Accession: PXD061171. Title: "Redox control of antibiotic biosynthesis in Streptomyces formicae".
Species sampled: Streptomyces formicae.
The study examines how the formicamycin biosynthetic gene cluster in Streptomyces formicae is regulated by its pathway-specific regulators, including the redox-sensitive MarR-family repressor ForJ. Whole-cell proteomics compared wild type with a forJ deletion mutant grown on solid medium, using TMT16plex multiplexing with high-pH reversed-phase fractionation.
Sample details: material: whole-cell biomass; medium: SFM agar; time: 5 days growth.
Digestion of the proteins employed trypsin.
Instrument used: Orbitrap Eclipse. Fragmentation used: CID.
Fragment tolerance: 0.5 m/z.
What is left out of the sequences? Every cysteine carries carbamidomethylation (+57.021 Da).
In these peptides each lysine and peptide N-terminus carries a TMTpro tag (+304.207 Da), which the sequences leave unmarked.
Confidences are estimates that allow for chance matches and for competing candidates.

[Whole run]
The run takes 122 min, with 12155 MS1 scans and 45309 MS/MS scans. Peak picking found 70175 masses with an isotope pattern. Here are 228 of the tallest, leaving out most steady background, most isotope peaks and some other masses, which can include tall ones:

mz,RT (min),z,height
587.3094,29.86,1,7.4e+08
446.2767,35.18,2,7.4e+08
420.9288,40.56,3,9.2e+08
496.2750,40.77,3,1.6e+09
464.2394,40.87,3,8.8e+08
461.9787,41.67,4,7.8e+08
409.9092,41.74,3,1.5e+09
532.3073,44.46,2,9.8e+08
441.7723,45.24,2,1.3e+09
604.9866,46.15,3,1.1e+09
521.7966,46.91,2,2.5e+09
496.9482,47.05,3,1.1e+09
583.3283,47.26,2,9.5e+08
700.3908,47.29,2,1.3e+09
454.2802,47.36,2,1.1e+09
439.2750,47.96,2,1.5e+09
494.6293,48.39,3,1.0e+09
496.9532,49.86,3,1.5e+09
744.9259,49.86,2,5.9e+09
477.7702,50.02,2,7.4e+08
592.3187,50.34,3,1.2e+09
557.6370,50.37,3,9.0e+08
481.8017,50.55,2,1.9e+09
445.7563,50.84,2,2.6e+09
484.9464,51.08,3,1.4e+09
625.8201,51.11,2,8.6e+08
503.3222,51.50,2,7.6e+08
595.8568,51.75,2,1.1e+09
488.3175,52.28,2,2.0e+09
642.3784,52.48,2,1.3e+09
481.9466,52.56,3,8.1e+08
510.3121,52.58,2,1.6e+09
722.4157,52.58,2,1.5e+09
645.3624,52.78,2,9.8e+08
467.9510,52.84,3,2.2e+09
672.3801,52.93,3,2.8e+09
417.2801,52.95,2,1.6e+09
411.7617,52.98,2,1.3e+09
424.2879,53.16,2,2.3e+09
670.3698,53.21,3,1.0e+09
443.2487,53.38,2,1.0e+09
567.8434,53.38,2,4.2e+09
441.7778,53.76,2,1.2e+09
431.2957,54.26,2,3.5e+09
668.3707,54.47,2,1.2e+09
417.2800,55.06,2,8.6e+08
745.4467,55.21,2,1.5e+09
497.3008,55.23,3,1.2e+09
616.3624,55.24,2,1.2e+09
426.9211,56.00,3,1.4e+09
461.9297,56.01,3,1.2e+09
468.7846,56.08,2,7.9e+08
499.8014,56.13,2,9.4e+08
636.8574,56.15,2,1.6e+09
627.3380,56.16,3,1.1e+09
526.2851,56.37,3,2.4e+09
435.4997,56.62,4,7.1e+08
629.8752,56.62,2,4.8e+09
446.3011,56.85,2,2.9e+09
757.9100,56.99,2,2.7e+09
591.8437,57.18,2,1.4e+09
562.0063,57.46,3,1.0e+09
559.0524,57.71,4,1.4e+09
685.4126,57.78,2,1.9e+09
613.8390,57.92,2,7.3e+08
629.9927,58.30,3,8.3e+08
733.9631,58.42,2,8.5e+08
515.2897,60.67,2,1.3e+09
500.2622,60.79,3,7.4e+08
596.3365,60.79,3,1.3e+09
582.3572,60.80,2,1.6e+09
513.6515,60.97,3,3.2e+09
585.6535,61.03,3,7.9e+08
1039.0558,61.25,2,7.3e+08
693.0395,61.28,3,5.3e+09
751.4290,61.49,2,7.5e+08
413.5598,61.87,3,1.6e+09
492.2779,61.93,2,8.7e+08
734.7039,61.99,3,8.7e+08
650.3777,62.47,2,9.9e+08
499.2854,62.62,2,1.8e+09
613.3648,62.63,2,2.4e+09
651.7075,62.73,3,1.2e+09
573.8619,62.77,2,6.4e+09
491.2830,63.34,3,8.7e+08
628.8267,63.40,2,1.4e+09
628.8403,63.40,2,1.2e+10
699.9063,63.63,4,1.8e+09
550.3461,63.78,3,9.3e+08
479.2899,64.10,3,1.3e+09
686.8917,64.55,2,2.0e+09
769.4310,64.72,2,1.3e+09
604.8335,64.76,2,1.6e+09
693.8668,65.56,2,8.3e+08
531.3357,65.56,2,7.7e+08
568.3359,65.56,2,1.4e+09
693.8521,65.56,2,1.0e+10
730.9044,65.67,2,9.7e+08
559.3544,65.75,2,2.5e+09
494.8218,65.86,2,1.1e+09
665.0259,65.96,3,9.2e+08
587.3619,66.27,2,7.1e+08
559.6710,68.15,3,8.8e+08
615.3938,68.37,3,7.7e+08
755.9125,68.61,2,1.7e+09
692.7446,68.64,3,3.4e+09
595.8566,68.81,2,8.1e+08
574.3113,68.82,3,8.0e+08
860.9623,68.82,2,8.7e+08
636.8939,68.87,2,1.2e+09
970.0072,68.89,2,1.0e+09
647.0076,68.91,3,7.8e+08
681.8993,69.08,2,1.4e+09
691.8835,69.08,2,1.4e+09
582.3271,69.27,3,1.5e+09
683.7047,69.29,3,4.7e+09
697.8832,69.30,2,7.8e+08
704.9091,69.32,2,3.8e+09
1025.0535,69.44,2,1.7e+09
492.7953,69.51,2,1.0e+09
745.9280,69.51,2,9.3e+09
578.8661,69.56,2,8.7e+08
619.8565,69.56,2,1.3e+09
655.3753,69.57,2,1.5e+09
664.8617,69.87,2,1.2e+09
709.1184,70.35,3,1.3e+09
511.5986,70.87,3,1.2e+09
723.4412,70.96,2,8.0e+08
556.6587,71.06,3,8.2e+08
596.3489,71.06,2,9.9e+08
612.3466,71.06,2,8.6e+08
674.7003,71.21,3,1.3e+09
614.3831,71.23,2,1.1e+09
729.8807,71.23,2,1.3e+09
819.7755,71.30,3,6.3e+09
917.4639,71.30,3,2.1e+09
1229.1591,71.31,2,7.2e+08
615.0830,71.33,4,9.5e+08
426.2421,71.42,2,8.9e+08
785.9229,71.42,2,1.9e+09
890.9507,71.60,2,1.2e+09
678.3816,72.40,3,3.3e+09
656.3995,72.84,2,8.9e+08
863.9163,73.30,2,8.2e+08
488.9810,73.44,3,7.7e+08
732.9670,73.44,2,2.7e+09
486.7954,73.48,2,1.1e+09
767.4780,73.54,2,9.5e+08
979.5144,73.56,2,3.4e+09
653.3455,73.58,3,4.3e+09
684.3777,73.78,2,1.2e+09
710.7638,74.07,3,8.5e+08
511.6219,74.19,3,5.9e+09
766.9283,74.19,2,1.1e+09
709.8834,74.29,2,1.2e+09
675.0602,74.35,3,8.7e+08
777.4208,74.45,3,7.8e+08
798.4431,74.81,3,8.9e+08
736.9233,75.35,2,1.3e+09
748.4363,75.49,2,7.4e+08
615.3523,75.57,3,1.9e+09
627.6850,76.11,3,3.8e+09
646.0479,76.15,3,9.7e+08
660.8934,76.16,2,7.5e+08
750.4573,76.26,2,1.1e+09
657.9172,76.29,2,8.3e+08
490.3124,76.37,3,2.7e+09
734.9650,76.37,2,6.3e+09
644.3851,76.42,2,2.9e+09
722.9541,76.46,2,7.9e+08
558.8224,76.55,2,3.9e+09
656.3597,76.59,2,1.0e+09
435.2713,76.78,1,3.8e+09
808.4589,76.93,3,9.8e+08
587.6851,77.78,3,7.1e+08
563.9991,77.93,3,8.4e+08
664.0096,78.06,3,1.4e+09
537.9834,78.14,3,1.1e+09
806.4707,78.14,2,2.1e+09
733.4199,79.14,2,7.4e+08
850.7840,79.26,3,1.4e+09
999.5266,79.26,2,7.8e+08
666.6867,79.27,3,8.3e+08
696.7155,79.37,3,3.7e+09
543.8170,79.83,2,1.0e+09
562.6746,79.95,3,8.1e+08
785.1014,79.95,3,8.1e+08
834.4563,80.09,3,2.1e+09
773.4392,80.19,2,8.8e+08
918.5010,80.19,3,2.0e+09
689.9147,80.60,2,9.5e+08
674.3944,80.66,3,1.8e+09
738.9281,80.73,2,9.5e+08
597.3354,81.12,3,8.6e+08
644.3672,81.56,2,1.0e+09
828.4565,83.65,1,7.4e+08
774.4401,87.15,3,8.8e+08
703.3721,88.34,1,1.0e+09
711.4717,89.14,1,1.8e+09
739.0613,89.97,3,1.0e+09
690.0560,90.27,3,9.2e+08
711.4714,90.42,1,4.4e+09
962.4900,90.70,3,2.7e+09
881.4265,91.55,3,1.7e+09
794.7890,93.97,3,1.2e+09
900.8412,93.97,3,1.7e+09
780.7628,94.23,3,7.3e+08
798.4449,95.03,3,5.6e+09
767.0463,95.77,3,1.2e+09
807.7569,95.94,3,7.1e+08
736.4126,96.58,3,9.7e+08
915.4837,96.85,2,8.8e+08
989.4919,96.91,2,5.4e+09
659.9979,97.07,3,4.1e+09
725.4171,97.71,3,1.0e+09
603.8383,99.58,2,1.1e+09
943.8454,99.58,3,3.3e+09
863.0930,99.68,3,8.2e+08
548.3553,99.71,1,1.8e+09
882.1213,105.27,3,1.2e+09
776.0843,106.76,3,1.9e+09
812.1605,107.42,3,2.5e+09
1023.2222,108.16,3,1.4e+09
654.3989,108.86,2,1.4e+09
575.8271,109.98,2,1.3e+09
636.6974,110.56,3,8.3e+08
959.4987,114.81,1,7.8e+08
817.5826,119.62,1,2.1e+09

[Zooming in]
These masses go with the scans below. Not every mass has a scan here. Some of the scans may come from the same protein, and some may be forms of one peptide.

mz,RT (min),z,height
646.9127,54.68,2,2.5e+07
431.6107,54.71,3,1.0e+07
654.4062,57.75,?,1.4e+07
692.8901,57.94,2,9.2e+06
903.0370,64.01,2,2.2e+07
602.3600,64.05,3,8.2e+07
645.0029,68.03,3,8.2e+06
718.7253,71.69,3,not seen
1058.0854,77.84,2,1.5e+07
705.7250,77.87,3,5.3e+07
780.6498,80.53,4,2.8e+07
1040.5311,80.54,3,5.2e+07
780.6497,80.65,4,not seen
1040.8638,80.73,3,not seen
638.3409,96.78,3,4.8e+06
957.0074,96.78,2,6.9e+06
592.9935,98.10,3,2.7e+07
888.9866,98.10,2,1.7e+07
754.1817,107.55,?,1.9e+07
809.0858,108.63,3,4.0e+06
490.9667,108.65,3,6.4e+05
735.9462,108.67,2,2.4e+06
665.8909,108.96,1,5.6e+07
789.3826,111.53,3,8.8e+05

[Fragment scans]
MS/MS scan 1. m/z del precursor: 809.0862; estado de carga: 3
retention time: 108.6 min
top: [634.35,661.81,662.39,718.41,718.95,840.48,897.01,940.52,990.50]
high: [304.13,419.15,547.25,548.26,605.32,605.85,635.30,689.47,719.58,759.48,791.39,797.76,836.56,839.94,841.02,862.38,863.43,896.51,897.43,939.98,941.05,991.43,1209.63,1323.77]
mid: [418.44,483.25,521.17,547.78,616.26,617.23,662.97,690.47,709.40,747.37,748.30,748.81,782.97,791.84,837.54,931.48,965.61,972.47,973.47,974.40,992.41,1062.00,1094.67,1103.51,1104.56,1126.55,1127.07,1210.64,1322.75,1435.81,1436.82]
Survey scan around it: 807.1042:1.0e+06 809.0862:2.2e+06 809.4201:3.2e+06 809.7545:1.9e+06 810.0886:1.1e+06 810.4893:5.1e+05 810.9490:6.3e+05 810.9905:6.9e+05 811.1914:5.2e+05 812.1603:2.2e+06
Best hit: LATVFEEDLLQDLSQDER
Probability correct: 99%
Peak identities:
y_5	634.35
b_9^2	661.81
b_10^2	718.41
y_8	990.50
y_3	419.15
y_4	547.25
y_7	862.38
y_8 isotope	991.43
b_12^2	839.94
b_4	689.47
y_5 isotope	635.30
b_13^2	896.51
b_8	1209.63
b_5	836.56
y_2	304.13
b_14^2	939.98
b_10-H2O^2	709.40
b_8 isotope	1210.64
y_6	747.37
b_10 isotope	1436.82
b_9	1322.75
b_17^2	1126.55
y_9	1103.51
b_4 isotope	690.47
b_10	1435.81
y_8-NH3	973.47
y_5-NH3	617.23
b_1	418.44
b_6	965.61
b_7	1094.67
y_5-H2O	616.26
y_6 isotope	748.30
y_8-H2O	972.47
b_5 isotope	837.54
y_8-NH3 isotope	974.40

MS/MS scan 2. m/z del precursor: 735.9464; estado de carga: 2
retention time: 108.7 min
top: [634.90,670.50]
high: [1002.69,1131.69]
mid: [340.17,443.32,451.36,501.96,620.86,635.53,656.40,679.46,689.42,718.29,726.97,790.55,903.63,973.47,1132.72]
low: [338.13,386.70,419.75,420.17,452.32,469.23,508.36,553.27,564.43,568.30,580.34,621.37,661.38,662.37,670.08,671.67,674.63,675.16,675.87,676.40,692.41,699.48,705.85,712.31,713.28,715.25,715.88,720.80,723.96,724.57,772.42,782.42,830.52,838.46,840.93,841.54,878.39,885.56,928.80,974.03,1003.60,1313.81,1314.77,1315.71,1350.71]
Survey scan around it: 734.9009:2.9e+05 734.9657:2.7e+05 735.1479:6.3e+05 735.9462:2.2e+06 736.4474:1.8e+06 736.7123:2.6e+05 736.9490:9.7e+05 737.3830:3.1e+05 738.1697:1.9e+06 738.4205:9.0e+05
Best hit: SALITLVEHAL
Probability correct: 99%
Peak identities:
b_10^2	670.50
b_9^2	634.90
b_8	1131.69
b_7	1002.69
p-H2O^2	726.97
y_4-H2O	451.36
b_4	689.42
b_6	903.63
b_8 isotope	1132.72
y_3	340.17
b_5	790.55
b_5-H2O	772.42
y_4-H2O isotope	452.32
b_6-H2O	885.56
y_4	469.23
y_5	568.30
y_7	782.42
b_7 isotope	1003.60

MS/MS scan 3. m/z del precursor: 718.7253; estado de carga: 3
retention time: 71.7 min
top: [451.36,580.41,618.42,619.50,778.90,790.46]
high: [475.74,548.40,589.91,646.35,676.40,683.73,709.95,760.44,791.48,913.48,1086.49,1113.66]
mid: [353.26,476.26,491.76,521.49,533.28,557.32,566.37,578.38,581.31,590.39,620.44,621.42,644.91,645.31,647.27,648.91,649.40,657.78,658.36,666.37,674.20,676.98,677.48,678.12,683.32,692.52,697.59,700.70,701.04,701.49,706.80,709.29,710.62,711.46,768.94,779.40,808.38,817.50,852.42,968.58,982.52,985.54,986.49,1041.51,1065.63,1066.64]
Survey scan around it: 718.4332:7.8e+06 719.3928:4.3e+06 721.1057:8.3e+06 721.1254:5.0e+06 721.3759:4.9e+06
Best hit: AIEPPTSIQDSMEK
Probability correct: 90%
Peak identities:
y_2	580.41
y_1	451.36
b_3	618.42
b_12-H2O^2	778.90
b_8-H2O^2	548.40
y_5	913.48
b_8	1113.66
y_8^2 or b_9^2	621.42
b_13^2	852.42
y_3	711.46
y_11^2	768.94
y_2 isotope	581.31
y_6	1041.51
a_3	590.39
b_8^2	557.32

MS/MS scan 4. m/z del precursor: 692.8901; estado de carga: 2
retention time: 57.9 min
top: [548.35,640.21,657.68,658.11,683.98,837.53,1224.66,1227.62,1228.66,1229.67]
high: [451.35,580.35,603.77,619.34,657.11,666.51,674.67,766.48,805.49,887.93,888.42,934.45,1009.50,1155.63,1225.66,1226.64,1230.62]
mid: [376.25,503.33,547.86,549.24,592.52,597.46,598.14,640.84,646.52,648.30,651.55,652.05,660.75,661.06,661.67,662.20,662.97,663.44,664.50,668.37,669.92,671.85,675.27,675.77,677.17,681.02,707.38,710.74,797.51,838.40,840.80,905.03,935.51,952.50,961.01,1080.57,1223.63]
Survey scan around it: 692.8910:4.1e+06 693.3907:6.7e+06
Best hit: AGDAWEK
Probability correct: 99%
Peak identities:
b_3	548.35
y_4	837.53
p-H2O^2	683.98
y_1	451.35
b_6	934.45
y_6	1009.50
y_3	766.48
b_4	619.34
y_2	580.35
b_5	805.49
b_1	376.25
y_5	952.50
y_4 isotope	838.40
b_3 isotope	549.24

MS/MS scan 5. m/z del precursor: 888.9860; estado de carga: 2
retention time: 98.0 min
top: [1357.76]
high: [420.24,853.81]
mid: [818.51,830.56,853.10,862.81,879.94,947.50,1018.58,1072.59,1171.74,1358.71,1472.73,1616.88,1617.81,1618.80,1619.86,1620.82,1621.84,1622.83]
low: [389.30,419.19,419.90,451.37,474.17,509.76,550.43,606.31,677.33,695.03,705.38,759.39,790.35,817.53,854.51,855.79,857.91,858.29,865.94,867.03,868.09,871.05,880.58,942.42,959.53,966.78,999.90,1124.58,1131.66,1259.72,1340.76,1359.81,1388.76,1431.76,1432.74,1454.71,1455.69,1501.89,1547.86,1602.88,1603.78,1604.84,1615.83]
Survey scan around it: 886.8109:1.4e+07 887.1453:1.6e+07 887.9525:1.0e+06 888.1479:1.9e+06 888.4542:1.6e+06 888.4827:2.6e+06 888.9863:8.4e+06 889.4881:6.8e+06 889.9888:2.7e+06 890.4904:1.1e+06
Best hit: DGEVLEALQELTR
Probability correct: 99%
Peak identities:
y_12	1357.76
b_1	420.24
y_12 isotope	1358.71
y_7	830.56
b_6	947.50
y_10	1171.74
y_9	1072.59
b_7	1018.58
p-H2O^2	879.94
b_5	818.51
y_8	959.53
b_8	1131.66
b_4	705.38
b_10	1388.76
b_3	606.31
b_9	1259.72
y_6	759.39
y_3	389.30
b_12	1602.88
b_12 isotope	1603.78

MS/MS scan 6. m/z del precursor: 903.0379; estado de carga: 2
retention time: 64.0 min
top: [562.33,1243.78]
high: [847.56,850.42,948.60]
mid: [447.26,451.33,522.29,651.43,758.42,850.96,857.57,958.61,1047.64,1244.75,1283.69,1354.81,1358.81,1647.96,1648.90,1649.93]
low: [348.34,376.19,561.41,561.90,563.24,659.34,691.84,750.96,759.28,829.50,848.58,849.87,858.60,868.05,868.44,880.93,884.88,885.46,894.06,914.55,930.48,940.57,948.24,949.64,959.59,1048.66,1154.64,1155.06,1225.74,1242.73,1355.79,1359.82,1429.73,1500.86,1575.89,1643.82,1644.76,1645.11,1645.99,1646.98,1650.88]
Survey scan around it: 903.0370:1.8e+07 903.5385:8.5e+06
Best hit: AADPVVTPVEAK
Probability correct: 99%
Peak identities:
y_9	1243.78
b_3	562.33
y_5	847.56
y_6	948.60
b_6	857.57
y_9 isotope	1244.75
b_7	958.61
y_7	1047.64
y_2	522.29
b_5	758.42
y_1	451.33
y_3	651.43
y_10	1358.81
b_10	1283.69
b_11	1354.81
b_2	447.26
b_3 isotope	563.24
y_11	1429.73
b_7-H2O	940.57
b_1	376.19
y_5 isotope	848.58
y_9-H2O	1225.74
b_9	1154.64
p-H2O^2	894.06
b_6 isotope	858.60
y_6 isotope	949.64
b_11 isotope	1355.79
b_7 isotope	959.59
b_4	659.34
y_7 isotope	1048.66
b_5 isotope	759.28
y_10 isotope	1359.82

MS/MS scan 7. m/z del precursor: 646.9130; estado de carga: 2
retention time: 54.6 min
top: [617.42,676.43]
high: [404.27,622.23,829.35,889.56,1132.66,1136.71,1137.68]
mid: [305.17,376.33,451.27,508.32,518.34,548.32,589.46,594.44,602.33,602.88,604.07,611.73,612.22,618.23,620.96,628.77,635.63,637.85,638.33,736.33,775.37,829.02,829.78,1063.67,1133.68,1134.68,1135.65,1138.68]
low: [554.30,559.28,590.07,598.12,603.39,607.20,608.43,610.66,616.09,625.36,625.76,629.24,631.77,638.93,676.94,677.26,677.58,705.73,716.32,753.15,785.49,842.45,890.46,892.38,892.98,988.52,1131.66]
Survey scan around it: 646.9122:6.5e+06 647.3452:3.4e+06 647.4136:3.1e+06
Best hit: VNVPAGK
Probability correct: 95%
Peak identities:
y_4	676.43
b_3	617.42
y_6	889.56
b_1	404.27
p-H2O^2	637.85
b_2	518.34
a_3	589.46
y_1	451.27
y_2	508.32
a_1	376.33
b_3 isotope	618.23
y_6 isotope	890.46
b_5	785.49
b_6	842.45

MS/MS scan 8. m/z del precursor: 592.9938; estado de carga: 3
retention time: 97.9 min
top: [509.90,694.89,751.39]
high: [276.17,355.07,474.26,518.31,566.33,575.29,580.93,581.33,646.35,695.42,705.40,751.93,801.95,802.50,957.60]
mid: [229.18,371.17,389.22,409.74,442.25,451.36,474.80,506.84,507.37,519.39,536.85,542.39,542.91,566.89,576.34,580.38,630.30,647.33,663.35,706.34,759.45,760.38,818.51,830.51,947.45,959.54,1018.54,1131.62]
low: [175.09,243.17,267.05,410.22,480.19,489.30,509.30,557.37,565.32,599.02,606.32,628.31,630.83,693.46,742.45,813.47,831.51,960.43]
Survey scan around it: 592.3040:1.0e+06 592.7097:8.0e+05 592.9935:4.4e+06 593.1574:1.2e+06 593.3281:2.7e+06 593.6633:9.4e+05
Same neutral mass as scan 5, in a different charge state and at about the same time. Recurring here: that scan's b_5, b_6, b_7, b_8, y_3, y_6, y_7 and y_8.
Best hit: DGEVLEALQELTR
Probability correct: 99%
Peak identities:
b_7^2	509.90
b_10^2	694.89
b_11^2	751.39
b_8^2	566.33
b_6^2	474.26
y_2	276.17
y_5	646.35
b_12^2	801.95
b_4	705.40
y_4	518.31
y_6	759.45
b_5^2	409.74
y_7	830.51
y_3	389.22
b_7	1018.54
b_5	818.51
y_9^2	536.85
y_4 isotope	519.39
y_8	959.54
y_5 isotope	647.33
b_8	1131.62
b_9^2	630.30
b_4 isotope	706.34
y_6 isotope	760.38
b_6	947.45
y_7 isotope	831.51
b_3	606.32
y_8 isotope	960.43
y_8^2	480.19
y_1	175.09
y_7-NH3	813.47
b_8-H2O^2	557.37
y_5-H2O	628.31

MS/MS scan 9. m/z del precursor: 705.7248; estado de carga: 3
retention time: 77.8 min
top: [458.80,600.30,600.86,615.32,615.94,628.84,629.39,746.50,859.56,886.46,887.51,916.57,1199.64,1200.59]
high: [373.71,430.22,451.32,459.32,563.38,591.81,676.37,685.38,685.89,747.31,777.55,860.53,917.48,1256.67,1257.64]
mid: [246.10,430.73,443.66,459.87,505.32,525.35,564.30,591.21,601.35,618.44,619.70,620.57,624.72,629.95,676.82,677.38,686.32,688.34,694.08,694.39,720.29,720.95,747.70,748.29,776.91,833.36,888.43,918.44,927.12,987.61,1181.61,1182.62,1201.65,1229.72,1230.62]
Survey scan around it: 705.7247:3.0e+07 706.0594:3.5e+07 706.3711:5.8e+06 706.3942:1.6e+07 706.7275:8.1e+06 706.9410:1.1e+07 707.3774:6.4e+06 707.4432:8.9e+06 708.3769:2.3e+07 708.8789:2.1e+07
Best hit: EALQIGPDTPIITTDAR
Probability correct: 99%
Peak identities:
b_4	746.50
b_6	916.57
b_9^2	615.32
b_5	859.56
y_8	886.46
y_11^2	600.30
y_11	1199.64
y_12^2	628.84
b_6 isotope	917.48
b_5 isotope	860.53
y_13^2	685.38
y_5	563.38
b_4 isotope	747.31
y_12	1256.67
y_6	676.37
b_2	505.32
b_3	618.44
y_11-NH3	1182.62
b_12^2	776.91
y_11-H2O	1181.61
y_5 isotope	564.30
y_9	987.61
b_9	1229.72
b_11^2	720.29
y_2	246.10
y_8^2	443.66

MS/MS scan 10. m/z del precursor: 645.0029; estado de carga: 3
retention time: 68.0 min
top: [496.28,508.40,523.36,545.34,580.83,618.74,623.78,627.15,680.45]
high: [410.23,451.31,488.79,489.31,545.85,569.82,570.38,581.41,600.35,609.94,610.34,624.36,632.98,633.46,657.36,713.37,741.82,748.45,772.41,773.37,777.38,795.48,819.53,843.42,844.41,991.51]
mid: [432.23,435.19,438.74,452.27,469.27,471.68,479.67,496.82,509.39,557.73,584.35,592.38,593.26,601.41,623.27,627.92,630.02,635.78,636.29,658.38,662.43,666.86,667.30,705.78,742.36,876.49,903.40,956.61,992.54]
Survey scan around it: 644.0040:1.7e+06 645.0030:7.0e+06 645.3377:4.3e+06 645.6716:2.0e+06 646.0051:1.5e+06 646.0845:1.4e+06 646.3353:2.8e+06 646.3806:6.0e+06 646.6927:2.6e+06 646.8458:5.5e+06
Best hit: FAPQAGDFDGDGK
Probability correct: 99%
Peak identities:
y_2	508.40
b_2	523.36
y_4	680.45
b_7^2	496.28
b_8^2	569.82
y_5	795.48
b_7	991.51
b_4	748.45
y_1	451.31
y_10^2	657.36
b_5	819.53
b_11^2	713.37
b_12^2 or y_12^2	741.82
y_4-H2O	662.43
y_3	623.27
y_2 isotope	509.39
b_7 isotope	992.54
y_8^2	557.73
b_6^2	438.74
b_6	876.49

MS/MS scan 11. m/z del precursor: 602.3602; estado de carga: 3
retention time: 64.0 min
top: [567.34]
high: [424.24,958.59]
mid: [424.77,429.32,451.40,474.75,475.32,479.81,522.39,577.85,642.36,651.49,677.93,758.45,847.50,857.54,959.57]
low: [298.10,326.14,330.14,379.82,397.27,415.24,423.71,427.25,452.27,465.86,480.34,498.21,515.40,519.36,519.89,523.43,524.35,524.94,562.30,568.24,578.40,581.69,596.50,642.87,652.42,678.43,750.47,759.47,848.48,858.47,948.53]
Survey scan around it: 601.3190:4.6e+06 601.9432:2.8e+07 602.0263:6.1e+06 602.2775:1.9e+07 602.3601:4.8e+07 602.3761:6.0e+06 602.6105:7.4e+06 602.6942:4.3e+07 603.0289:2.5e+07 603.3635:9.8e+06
The same neutral mass as scan 6, in a different charge state and at about the same time. Recurring here: scan 6's b_5, b_6, b_7, y_1, y_2, y_3, y_5 and y_6.
Best hit: AADPVVTPVEAK
Probability correct: 99%
Peak identities:
y_5^2	424.24
b_7	958.59
b_7^2	479.81
y_1	451.40
y_6^2	474.75
b_6	857.54
y_5	847.50
b_2-H2O or b_6^2	429.32
y_2	522.39
b_7 isotope	959.57
y_3	651.49
b_11^2	677.93
b_9^2	577.85
b_5	758.45
y_7^2	524.35
y_5 isotope	848.48
b_8-H2O^2	519.36
b_6 isotope	858.47
y_3^2	326.14
y_6	948.53
y_4	750.47
y_3 isotope	652.42
b_5 isotope	759.47
y_1 isotope	452.27
y_2 isotope	523.43

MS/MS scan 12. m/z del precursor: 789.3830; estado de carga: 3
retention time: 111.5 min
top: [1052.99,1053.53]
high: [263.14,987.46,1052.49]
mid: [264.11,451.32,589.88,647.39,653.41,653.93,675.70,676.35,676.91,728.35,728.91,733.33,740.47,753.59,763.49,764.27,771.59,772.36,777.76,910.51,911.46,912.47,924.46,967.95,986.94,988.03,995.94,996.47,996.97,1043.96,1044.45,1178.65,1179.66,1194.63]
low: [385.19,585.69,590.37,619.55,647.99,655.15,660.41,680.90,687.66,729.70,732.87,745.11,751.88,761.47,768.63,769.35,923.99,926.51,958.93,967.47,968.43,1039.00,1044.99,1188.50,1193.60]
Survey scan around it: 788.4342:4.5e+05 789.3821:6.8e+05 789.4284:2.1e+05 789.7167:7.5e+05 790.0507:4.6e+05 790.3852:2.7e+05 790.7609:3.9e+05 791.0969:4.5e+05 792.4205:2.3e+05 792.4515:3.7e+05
Best hit: LADCFPAVDYFENSGLPF
Probability correct: 90%
Peak identities:
b_16^2	1052.99
b_15-H2O^2	987.46
y_2	263.14
b_5	911.46
b_9^2	647.39
b_5 isotope	912.47
b_8	1178.65
b_14^2	967.95
b_16-H2O^2 or b_16-NH3^2	1043.96
b_10^2	728.91
y_7	763.49
y_8	910.51
b_15^2	995.94
b_8 isotope	1179.66
y_10	1188.50
b_13^2	923.99

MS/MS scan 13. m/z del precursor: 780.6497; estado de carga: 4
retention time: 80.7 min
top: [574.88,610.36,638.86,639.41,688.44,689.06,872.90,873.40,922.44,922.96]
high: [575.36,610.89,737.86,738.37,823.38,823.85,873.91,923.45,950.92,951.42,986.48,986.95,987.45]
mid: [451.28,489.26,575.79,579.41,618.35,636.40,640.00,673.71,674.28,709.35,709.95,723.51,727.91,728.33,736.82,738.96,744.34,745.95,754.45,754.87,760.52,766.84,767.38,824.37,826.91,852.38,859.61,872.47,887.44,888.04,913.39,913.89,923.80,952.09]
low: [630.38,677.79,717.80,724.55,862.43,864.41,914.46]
Best hit: ASDDFNGDGYADLVVGAPGGTISGQK
Probability correct: 90%
Peak identities:
y_11^2	638.86
b_14^2	872.90
b_15^2	922.44
y_9^2	574.88
y_12^2	688.44
y_10^2	610.36
b_16^2	951.42
b_17^2	986.48
b_13^2	823.38
y_13^2	738.37
y_1	451.28
y_4	723.51
y_15^2	852.38
y_3	636.40
y_16^2	887.44
y_2	579.41
y_3-H2O	618.35
y_4 isotope	724.55

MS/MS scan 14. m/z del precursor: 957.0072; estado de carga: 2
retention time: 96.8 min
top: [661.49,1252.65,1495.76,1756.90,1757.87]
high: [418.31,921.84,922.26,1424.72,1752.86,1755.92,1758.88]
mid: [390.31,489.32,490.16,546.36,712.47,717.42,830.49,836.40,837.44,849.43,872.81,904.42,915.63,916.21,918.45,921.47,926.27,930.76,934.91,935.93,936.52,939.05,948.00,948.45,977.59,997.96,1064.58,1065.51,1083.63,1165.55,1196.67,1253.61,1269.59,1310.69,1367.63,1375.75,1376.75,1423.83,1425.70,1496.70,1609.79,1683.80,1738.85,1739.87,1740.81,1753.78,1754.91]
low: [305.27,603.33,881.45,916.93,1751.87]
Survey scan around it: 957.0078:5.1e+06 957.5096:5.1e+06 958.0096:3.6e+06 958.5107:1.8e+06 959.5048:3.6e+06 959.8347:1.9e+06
Best hit: LAGDSTSFLNLWER
Probability correct: 99%
Peak identities:
y_10	1252.65
y_13	1495.76
b_4	661.49
y_12	1424.72
b_1	418.31
y_10 isotope	1253.61
b_13	1738.85
b_11	1423.83
b_2	489.32
y_8	1064.58
y_13 isotope	1496.70
p-H2O^2	948.00
b_10	1310.69
b_9	1196.67
y_11	1367.63
y_5	717.42
a_1	390.31
b_8	1083.63
y_12 isotope	1425.70
b_13 isotope	1739.87
y_9	1165.55
b_7-H2O	918.45
b_7	936.52
b_6	849.43
y_7	977.59
y_6	830.49
b_3	546.36
b_12	1609.79
y_4	603.33

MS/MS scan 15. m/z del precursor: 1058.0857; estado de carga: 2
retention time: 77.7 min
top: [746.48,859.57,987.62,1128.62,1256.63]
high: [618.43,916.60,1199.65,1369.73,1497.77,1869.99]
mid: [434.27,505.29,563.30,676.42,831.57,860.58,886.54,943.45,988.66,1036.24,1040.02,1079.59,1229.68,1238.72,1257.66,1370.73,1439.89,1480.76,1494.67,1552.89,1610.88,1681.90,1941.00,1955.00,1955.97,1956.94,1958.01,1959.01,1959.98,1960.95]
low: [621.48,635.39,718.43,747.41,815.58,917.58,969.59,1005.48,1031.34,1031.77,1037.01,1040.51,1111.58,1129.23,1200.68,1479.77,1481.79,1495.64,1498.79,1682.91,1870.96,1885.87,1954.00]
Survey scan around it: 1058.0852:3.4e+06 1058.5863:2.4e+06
Same neutral mass as scan 9, in a different charge state and at about the same time. The peaks in common include scan 9's b_6, b_9, y_5, y_6, y_8, y_9, y_11 and y_12.
Best hit: EALQIGPDTPIITTDAR
Probability correct: 99%
Peak identities:
y_12	1256.63
y_9	987.62
b_5	859.57
b_4	746.48
b_8	1128.62
y_13	1369.73
y_11	1199.65
b_6	916.60
b_15	1869.99
b_3	618.43
y_14	1497.77
y_16	1681.90
y_12 isotope	1257.66
y_8	886.54
y_14-NH3	1480.76
y_15	1610.88
b_1	434.27
b_12	1552.89
b_9	1229.68
b_2	505.29
b_11	1439.89
y_13 isotope	1370.73
y_5	563.30
y_9 isotope	988.66
a_5	831.57
b_5 isotope	860.58
b_16	1941.00
y_6	676.42
y_12-H2O	1238.72
y_11 isotope	1200.68
a_4	718.43
b_15 isotope	1870.96
y_14 isotope	1498.79
y_16 isotope	1682.91
b_8-NH3	1111.58
b_4 isotope	747.41
y_14-H2O	1479.77
y_9-H2O	969.59
b_6 isotope	917.58
y_14-NH3 isotope	1481.79

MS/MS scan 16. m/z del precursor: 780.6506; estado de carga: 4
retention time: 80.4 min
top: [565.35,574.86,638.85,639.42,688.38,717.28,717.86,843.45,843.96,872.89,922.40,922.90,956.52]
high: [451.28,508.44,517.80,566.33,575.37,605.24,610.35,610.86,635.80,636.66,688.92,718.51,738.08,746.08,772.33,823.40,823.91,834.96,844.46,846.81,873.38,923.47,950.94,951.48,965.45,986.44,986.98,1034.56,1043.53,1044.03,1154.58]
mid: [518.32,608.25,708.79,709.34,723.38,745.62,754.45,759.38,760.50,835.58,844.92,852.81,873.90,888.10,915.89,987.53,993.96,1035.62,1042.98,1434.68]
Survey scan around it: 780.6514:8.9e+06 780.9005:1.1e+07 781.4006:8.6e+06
Same precursor as scan 13 and at about the same time. The peaks in common include that scan's b_17^2, y_1, y_4, y_9^2, y_10^2, y_11^2, y_12^2 and y_13^2.
Best hit: ASDDFNGDGYADLVVGAPGGTISGQK
Probability correct: 90%
Peak identities:
y_11^2	638.85
b_14^2	872.89
b_15^2	922.40
y_9^2	574.86
y_12^2	688.38
y_10^2	610.35
b_13^2	823.40
y_1	451.28
y_13^2	738.08
b_16^2	950.94
b_17^2	986.44
y_8-NH3	1034.56
y_4	723.38
y_8-NH3 isotope	1035.62

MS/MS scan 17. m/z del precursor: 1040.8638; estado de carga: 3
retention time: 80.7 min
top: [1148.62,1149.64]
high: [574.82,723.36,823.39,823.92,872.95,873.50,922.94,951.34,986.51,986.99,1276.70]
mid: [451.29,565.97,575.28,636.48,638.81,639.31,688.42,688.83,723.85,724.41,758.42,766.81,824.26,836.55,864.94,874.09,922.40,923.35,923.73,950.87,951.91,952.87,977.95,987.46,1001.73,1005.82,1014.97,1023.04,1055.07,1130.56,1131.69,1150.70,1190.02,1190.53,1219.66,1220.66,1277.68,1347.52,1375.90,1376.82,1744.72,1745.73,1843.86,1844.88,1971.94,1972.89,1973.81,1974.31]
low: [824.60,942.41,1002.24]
Best hit: ASDDFNGDGYADLVVGAPGGTISGQK selected as M+1
Probability correct: 80%
Also possible: ASDDFN(deam)GDGYADLVVGAPGGTISGQK (10%)
Peak identities (first sequence):
y_9	1148.62
y_9 isotope	1149.64
b_14^2	872.95
b_17^2	986.51
b_16^2	951.34
b_13^2	823.39
y_9^2	574.82
y_11	1276.70
y_4	723.36
b_15^2	922.40
y_11 isotope	1277.68
y_3	636.48
y_12^2	688.42
b_17	1971.94
b_12^2	766.81
y_9-H2O	1130.56
y_9-H2O isotope	1131.69
y_12	1375.90
y_1	451.29
b_15	1843.86
y_10	1219.66
y_11^2	638.81
b_14	1744.72
b_22-H2O^2	1190.02
y_5	836.55
y_10 isotope	1220.66

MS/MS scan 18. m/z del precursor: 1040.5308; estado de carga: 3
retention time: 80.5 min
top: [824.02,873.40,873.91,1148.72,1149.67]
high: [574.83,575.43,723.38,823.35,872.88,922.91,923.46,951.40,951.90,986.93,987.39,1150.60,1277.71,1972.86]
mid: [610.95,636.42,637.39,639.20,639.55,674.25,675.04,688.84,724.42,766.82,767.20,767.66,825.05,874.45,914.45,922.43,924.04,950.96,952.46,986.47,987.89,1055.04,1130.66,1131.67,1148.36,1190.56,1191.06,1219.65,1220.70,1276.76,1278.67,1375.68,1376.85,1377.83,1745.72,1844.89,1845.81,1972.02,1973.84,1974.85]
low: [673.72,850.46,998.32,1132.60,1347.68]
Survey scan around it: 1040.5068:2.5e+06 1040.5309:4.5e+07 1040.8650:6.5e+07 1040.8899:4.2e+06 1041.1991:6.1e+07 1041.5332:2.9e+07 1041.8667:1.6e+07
Same neutral mass as scan 13, at another charge and at about the same time. The peaks in common include that scan's b_14^2, b_15^2, b_16^2, b_17^2, y_3, y_4, y_9^2 and y_11^2.
Best hit: ASDDFNGDGYADLVVGAPGGTISGQK
Probability correct: 90%
Peak identities:
y_9	1148.72
y_9 isotope	1149.67
b_16^2	951.40
y_9^2	574.83
b_15^2	922.91
b_14^2	872.88
b_17^2	986.93
y_4	723.38
b_13^2	823.35
y_11	1276.76
y_4 isotope	724.42
b_22-H2O^2 or b_22-NH3^2	1190.56
b_12^2	766.82
y_12	1375.68
y_9-H2O	1130.66
y_3	636.42
y_12 isotope	1376.85
y_10	1219.65
y_11^2	639.20
y_10 isotope	1220.70
b_17	1972.02

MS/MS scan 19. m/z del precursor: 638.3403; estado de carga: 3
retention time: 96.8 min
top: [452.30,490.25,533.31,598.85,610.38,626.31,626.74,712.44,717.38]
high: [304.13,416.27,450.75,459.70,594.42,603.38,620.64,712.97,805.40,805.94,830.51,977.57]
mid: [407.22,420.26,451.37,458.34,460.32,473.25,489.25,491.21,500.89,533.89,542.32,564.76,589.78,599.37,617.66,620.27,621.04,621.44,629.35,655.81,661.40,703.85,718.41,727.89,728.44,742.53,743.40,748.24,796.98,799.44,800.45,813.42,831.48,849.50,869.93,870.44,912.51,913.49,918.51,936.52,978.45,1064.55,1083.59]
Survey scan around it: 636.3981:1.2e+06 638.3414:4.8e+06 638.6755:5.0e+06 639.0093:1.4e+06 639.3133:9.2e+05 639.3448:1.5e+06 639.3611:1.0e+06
Same neutral mass as scan 14, at another charge and at about the same time. The peaks in common include that scan's b_6, b_7, b_8, y_4, y_5, y_6, y_7 and y_8.
Best hit: LAGDSTSFLNLWER
Probability correct: 99%
Peak identities:
b_11^2	712.44
y_10^2	626.74
b_9^2	598.85
y_5	717.38
y_3	490.25
b_7-H2O^2	459.70
y_12^2	712.97
y_6	830.51
y_4	603.38
b_12^2	805.40
y_2	304.13
y_7	977.57
b_13^2	869.93
b_8^2	542.32
y_5 isotope	718.41
b_7-H2O	918.51
b_8	1083.59
b_7	936.52
y_7^2 or b_2	489.25
b_6	849.50
y_3 isotope	491.21
y_8	1064.55
b_4	661.40
y_6-NH3	813.42
b_9-H2O^2	589.78
b_10^2	655.81
y_13^2	748.24
y_3-NH3	473.25
y_7 isotope	978.45

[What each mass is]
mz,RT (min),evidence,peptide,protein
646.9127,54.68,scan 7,VNVPAGK,Putative secreted protein (A0A291QIJ2)
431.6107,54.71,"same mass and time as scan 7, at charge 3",VNVPAGK,Putative secreted protein (A0A291QIJ2)
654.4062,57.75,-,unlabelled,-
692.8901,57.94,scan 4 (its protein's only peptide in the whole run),AGDAWEK,miaB (rests on one peptide)
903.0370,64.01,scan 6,AADPVVTPVEAK,Putative secreted protein (A0A291QIJ2)
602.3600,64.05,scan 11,AADPVVTPVEAK,Putative secreted protein (A0A291QIJ2)
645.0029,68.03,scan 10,FAPQAGDFDGDGK,Putative integrin-like protein (A0A291Q161)
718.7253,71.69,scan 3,AIEPPTSIQDSMEK,SPFH/Band 7/PHB domain protein (A0ABY3WUT0)
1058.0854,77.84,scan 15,EALQIGPDTPIITTDAR,ATP/GTP-binding protein (A0ABY3WIN6)
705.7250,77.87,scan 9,EALQIGPDTPIITTDAR,ATP/GTP-binding protein (A0ABY3WIN6)
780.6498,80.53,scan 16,ASDDFNGDGYADLVVGAPGGTISGQK,Putative integrin-like protein (A0A291Q161)
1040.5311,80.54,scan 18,ASDDFNGDGYADLVVGAPGGTISGQK,Putative integrin-like protein (A0A291Q161)
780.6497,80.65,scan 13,ASDDFNGDGYADLVVGAPGGTISGQK,Putative integrin-like protein (A0A291Q161)
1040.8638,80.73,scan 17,ASDDFNGDGYADLVVGAPGGTISGQK selected as M+1 (uncertain),Putative integrin-like protein (A0A291Q161)
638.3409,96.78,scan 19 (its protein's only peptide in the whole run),LAGDSTSFLNLWER,Serine-threonine protein kinase (A0A291Q502) (rests on one peptide)
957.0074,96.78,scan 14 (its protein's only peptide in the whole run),LAGDSTSFLNLWER,Serine-threonine protein kinase (A0A291Q502) (rests on one peptide)
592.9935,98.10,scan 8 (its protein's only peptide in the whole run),DGEVLEALQELTR,RNA-binding protein Jag (A0A291QC59) (rests on one peptide)
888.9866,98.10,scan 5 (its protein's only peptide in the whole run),DGEVLEALQELTR,RNA-binding protein Jag (A0A291QC59) (rests on one peptide)
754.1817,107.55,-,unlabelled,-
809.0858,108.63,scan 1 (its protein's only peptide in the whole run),LATVFEEDLLQDLSQDER,"Transcriptional regulator, MarR family (A0A291QBI0) (rests on one peptide)"
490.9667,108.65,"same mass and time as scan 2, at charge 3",SALITLVEHAL,ATP/GTP-binding protein (A0ABY3WIN6)
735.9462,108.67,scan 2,SALITLVEHAL,ATP/GTP-binding protein (A0ABY3WIN6)
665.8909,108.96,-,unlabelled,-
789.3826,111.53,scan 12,LADCFPAVDYFENSGLPF,ATP/GTP-binding protein (A0ABY3WIN6)

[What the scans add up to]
- Scans 2, 9, 12 and 15: 3 peptides of ATP/GTP-binding protein (J4032_07995, A0ABY3WIN6). These scans cover residues 118-135, 155-171 and 178-188 of its 193 residues.
- Scans 6, 7 and 11: 2 peptides of Putative secreted protein (KY5_6592c, A0A291QIJ2). These scans cover residues 237-248 and 278-284 of its 431 residues.
- Scans 10, 13, 16, 17 and 18: 2 peptides of Putative integrin-like protein (KY5_0217c, A0A291Q161). These scans cover residues 52-77 and 173-185 of its 509 residues.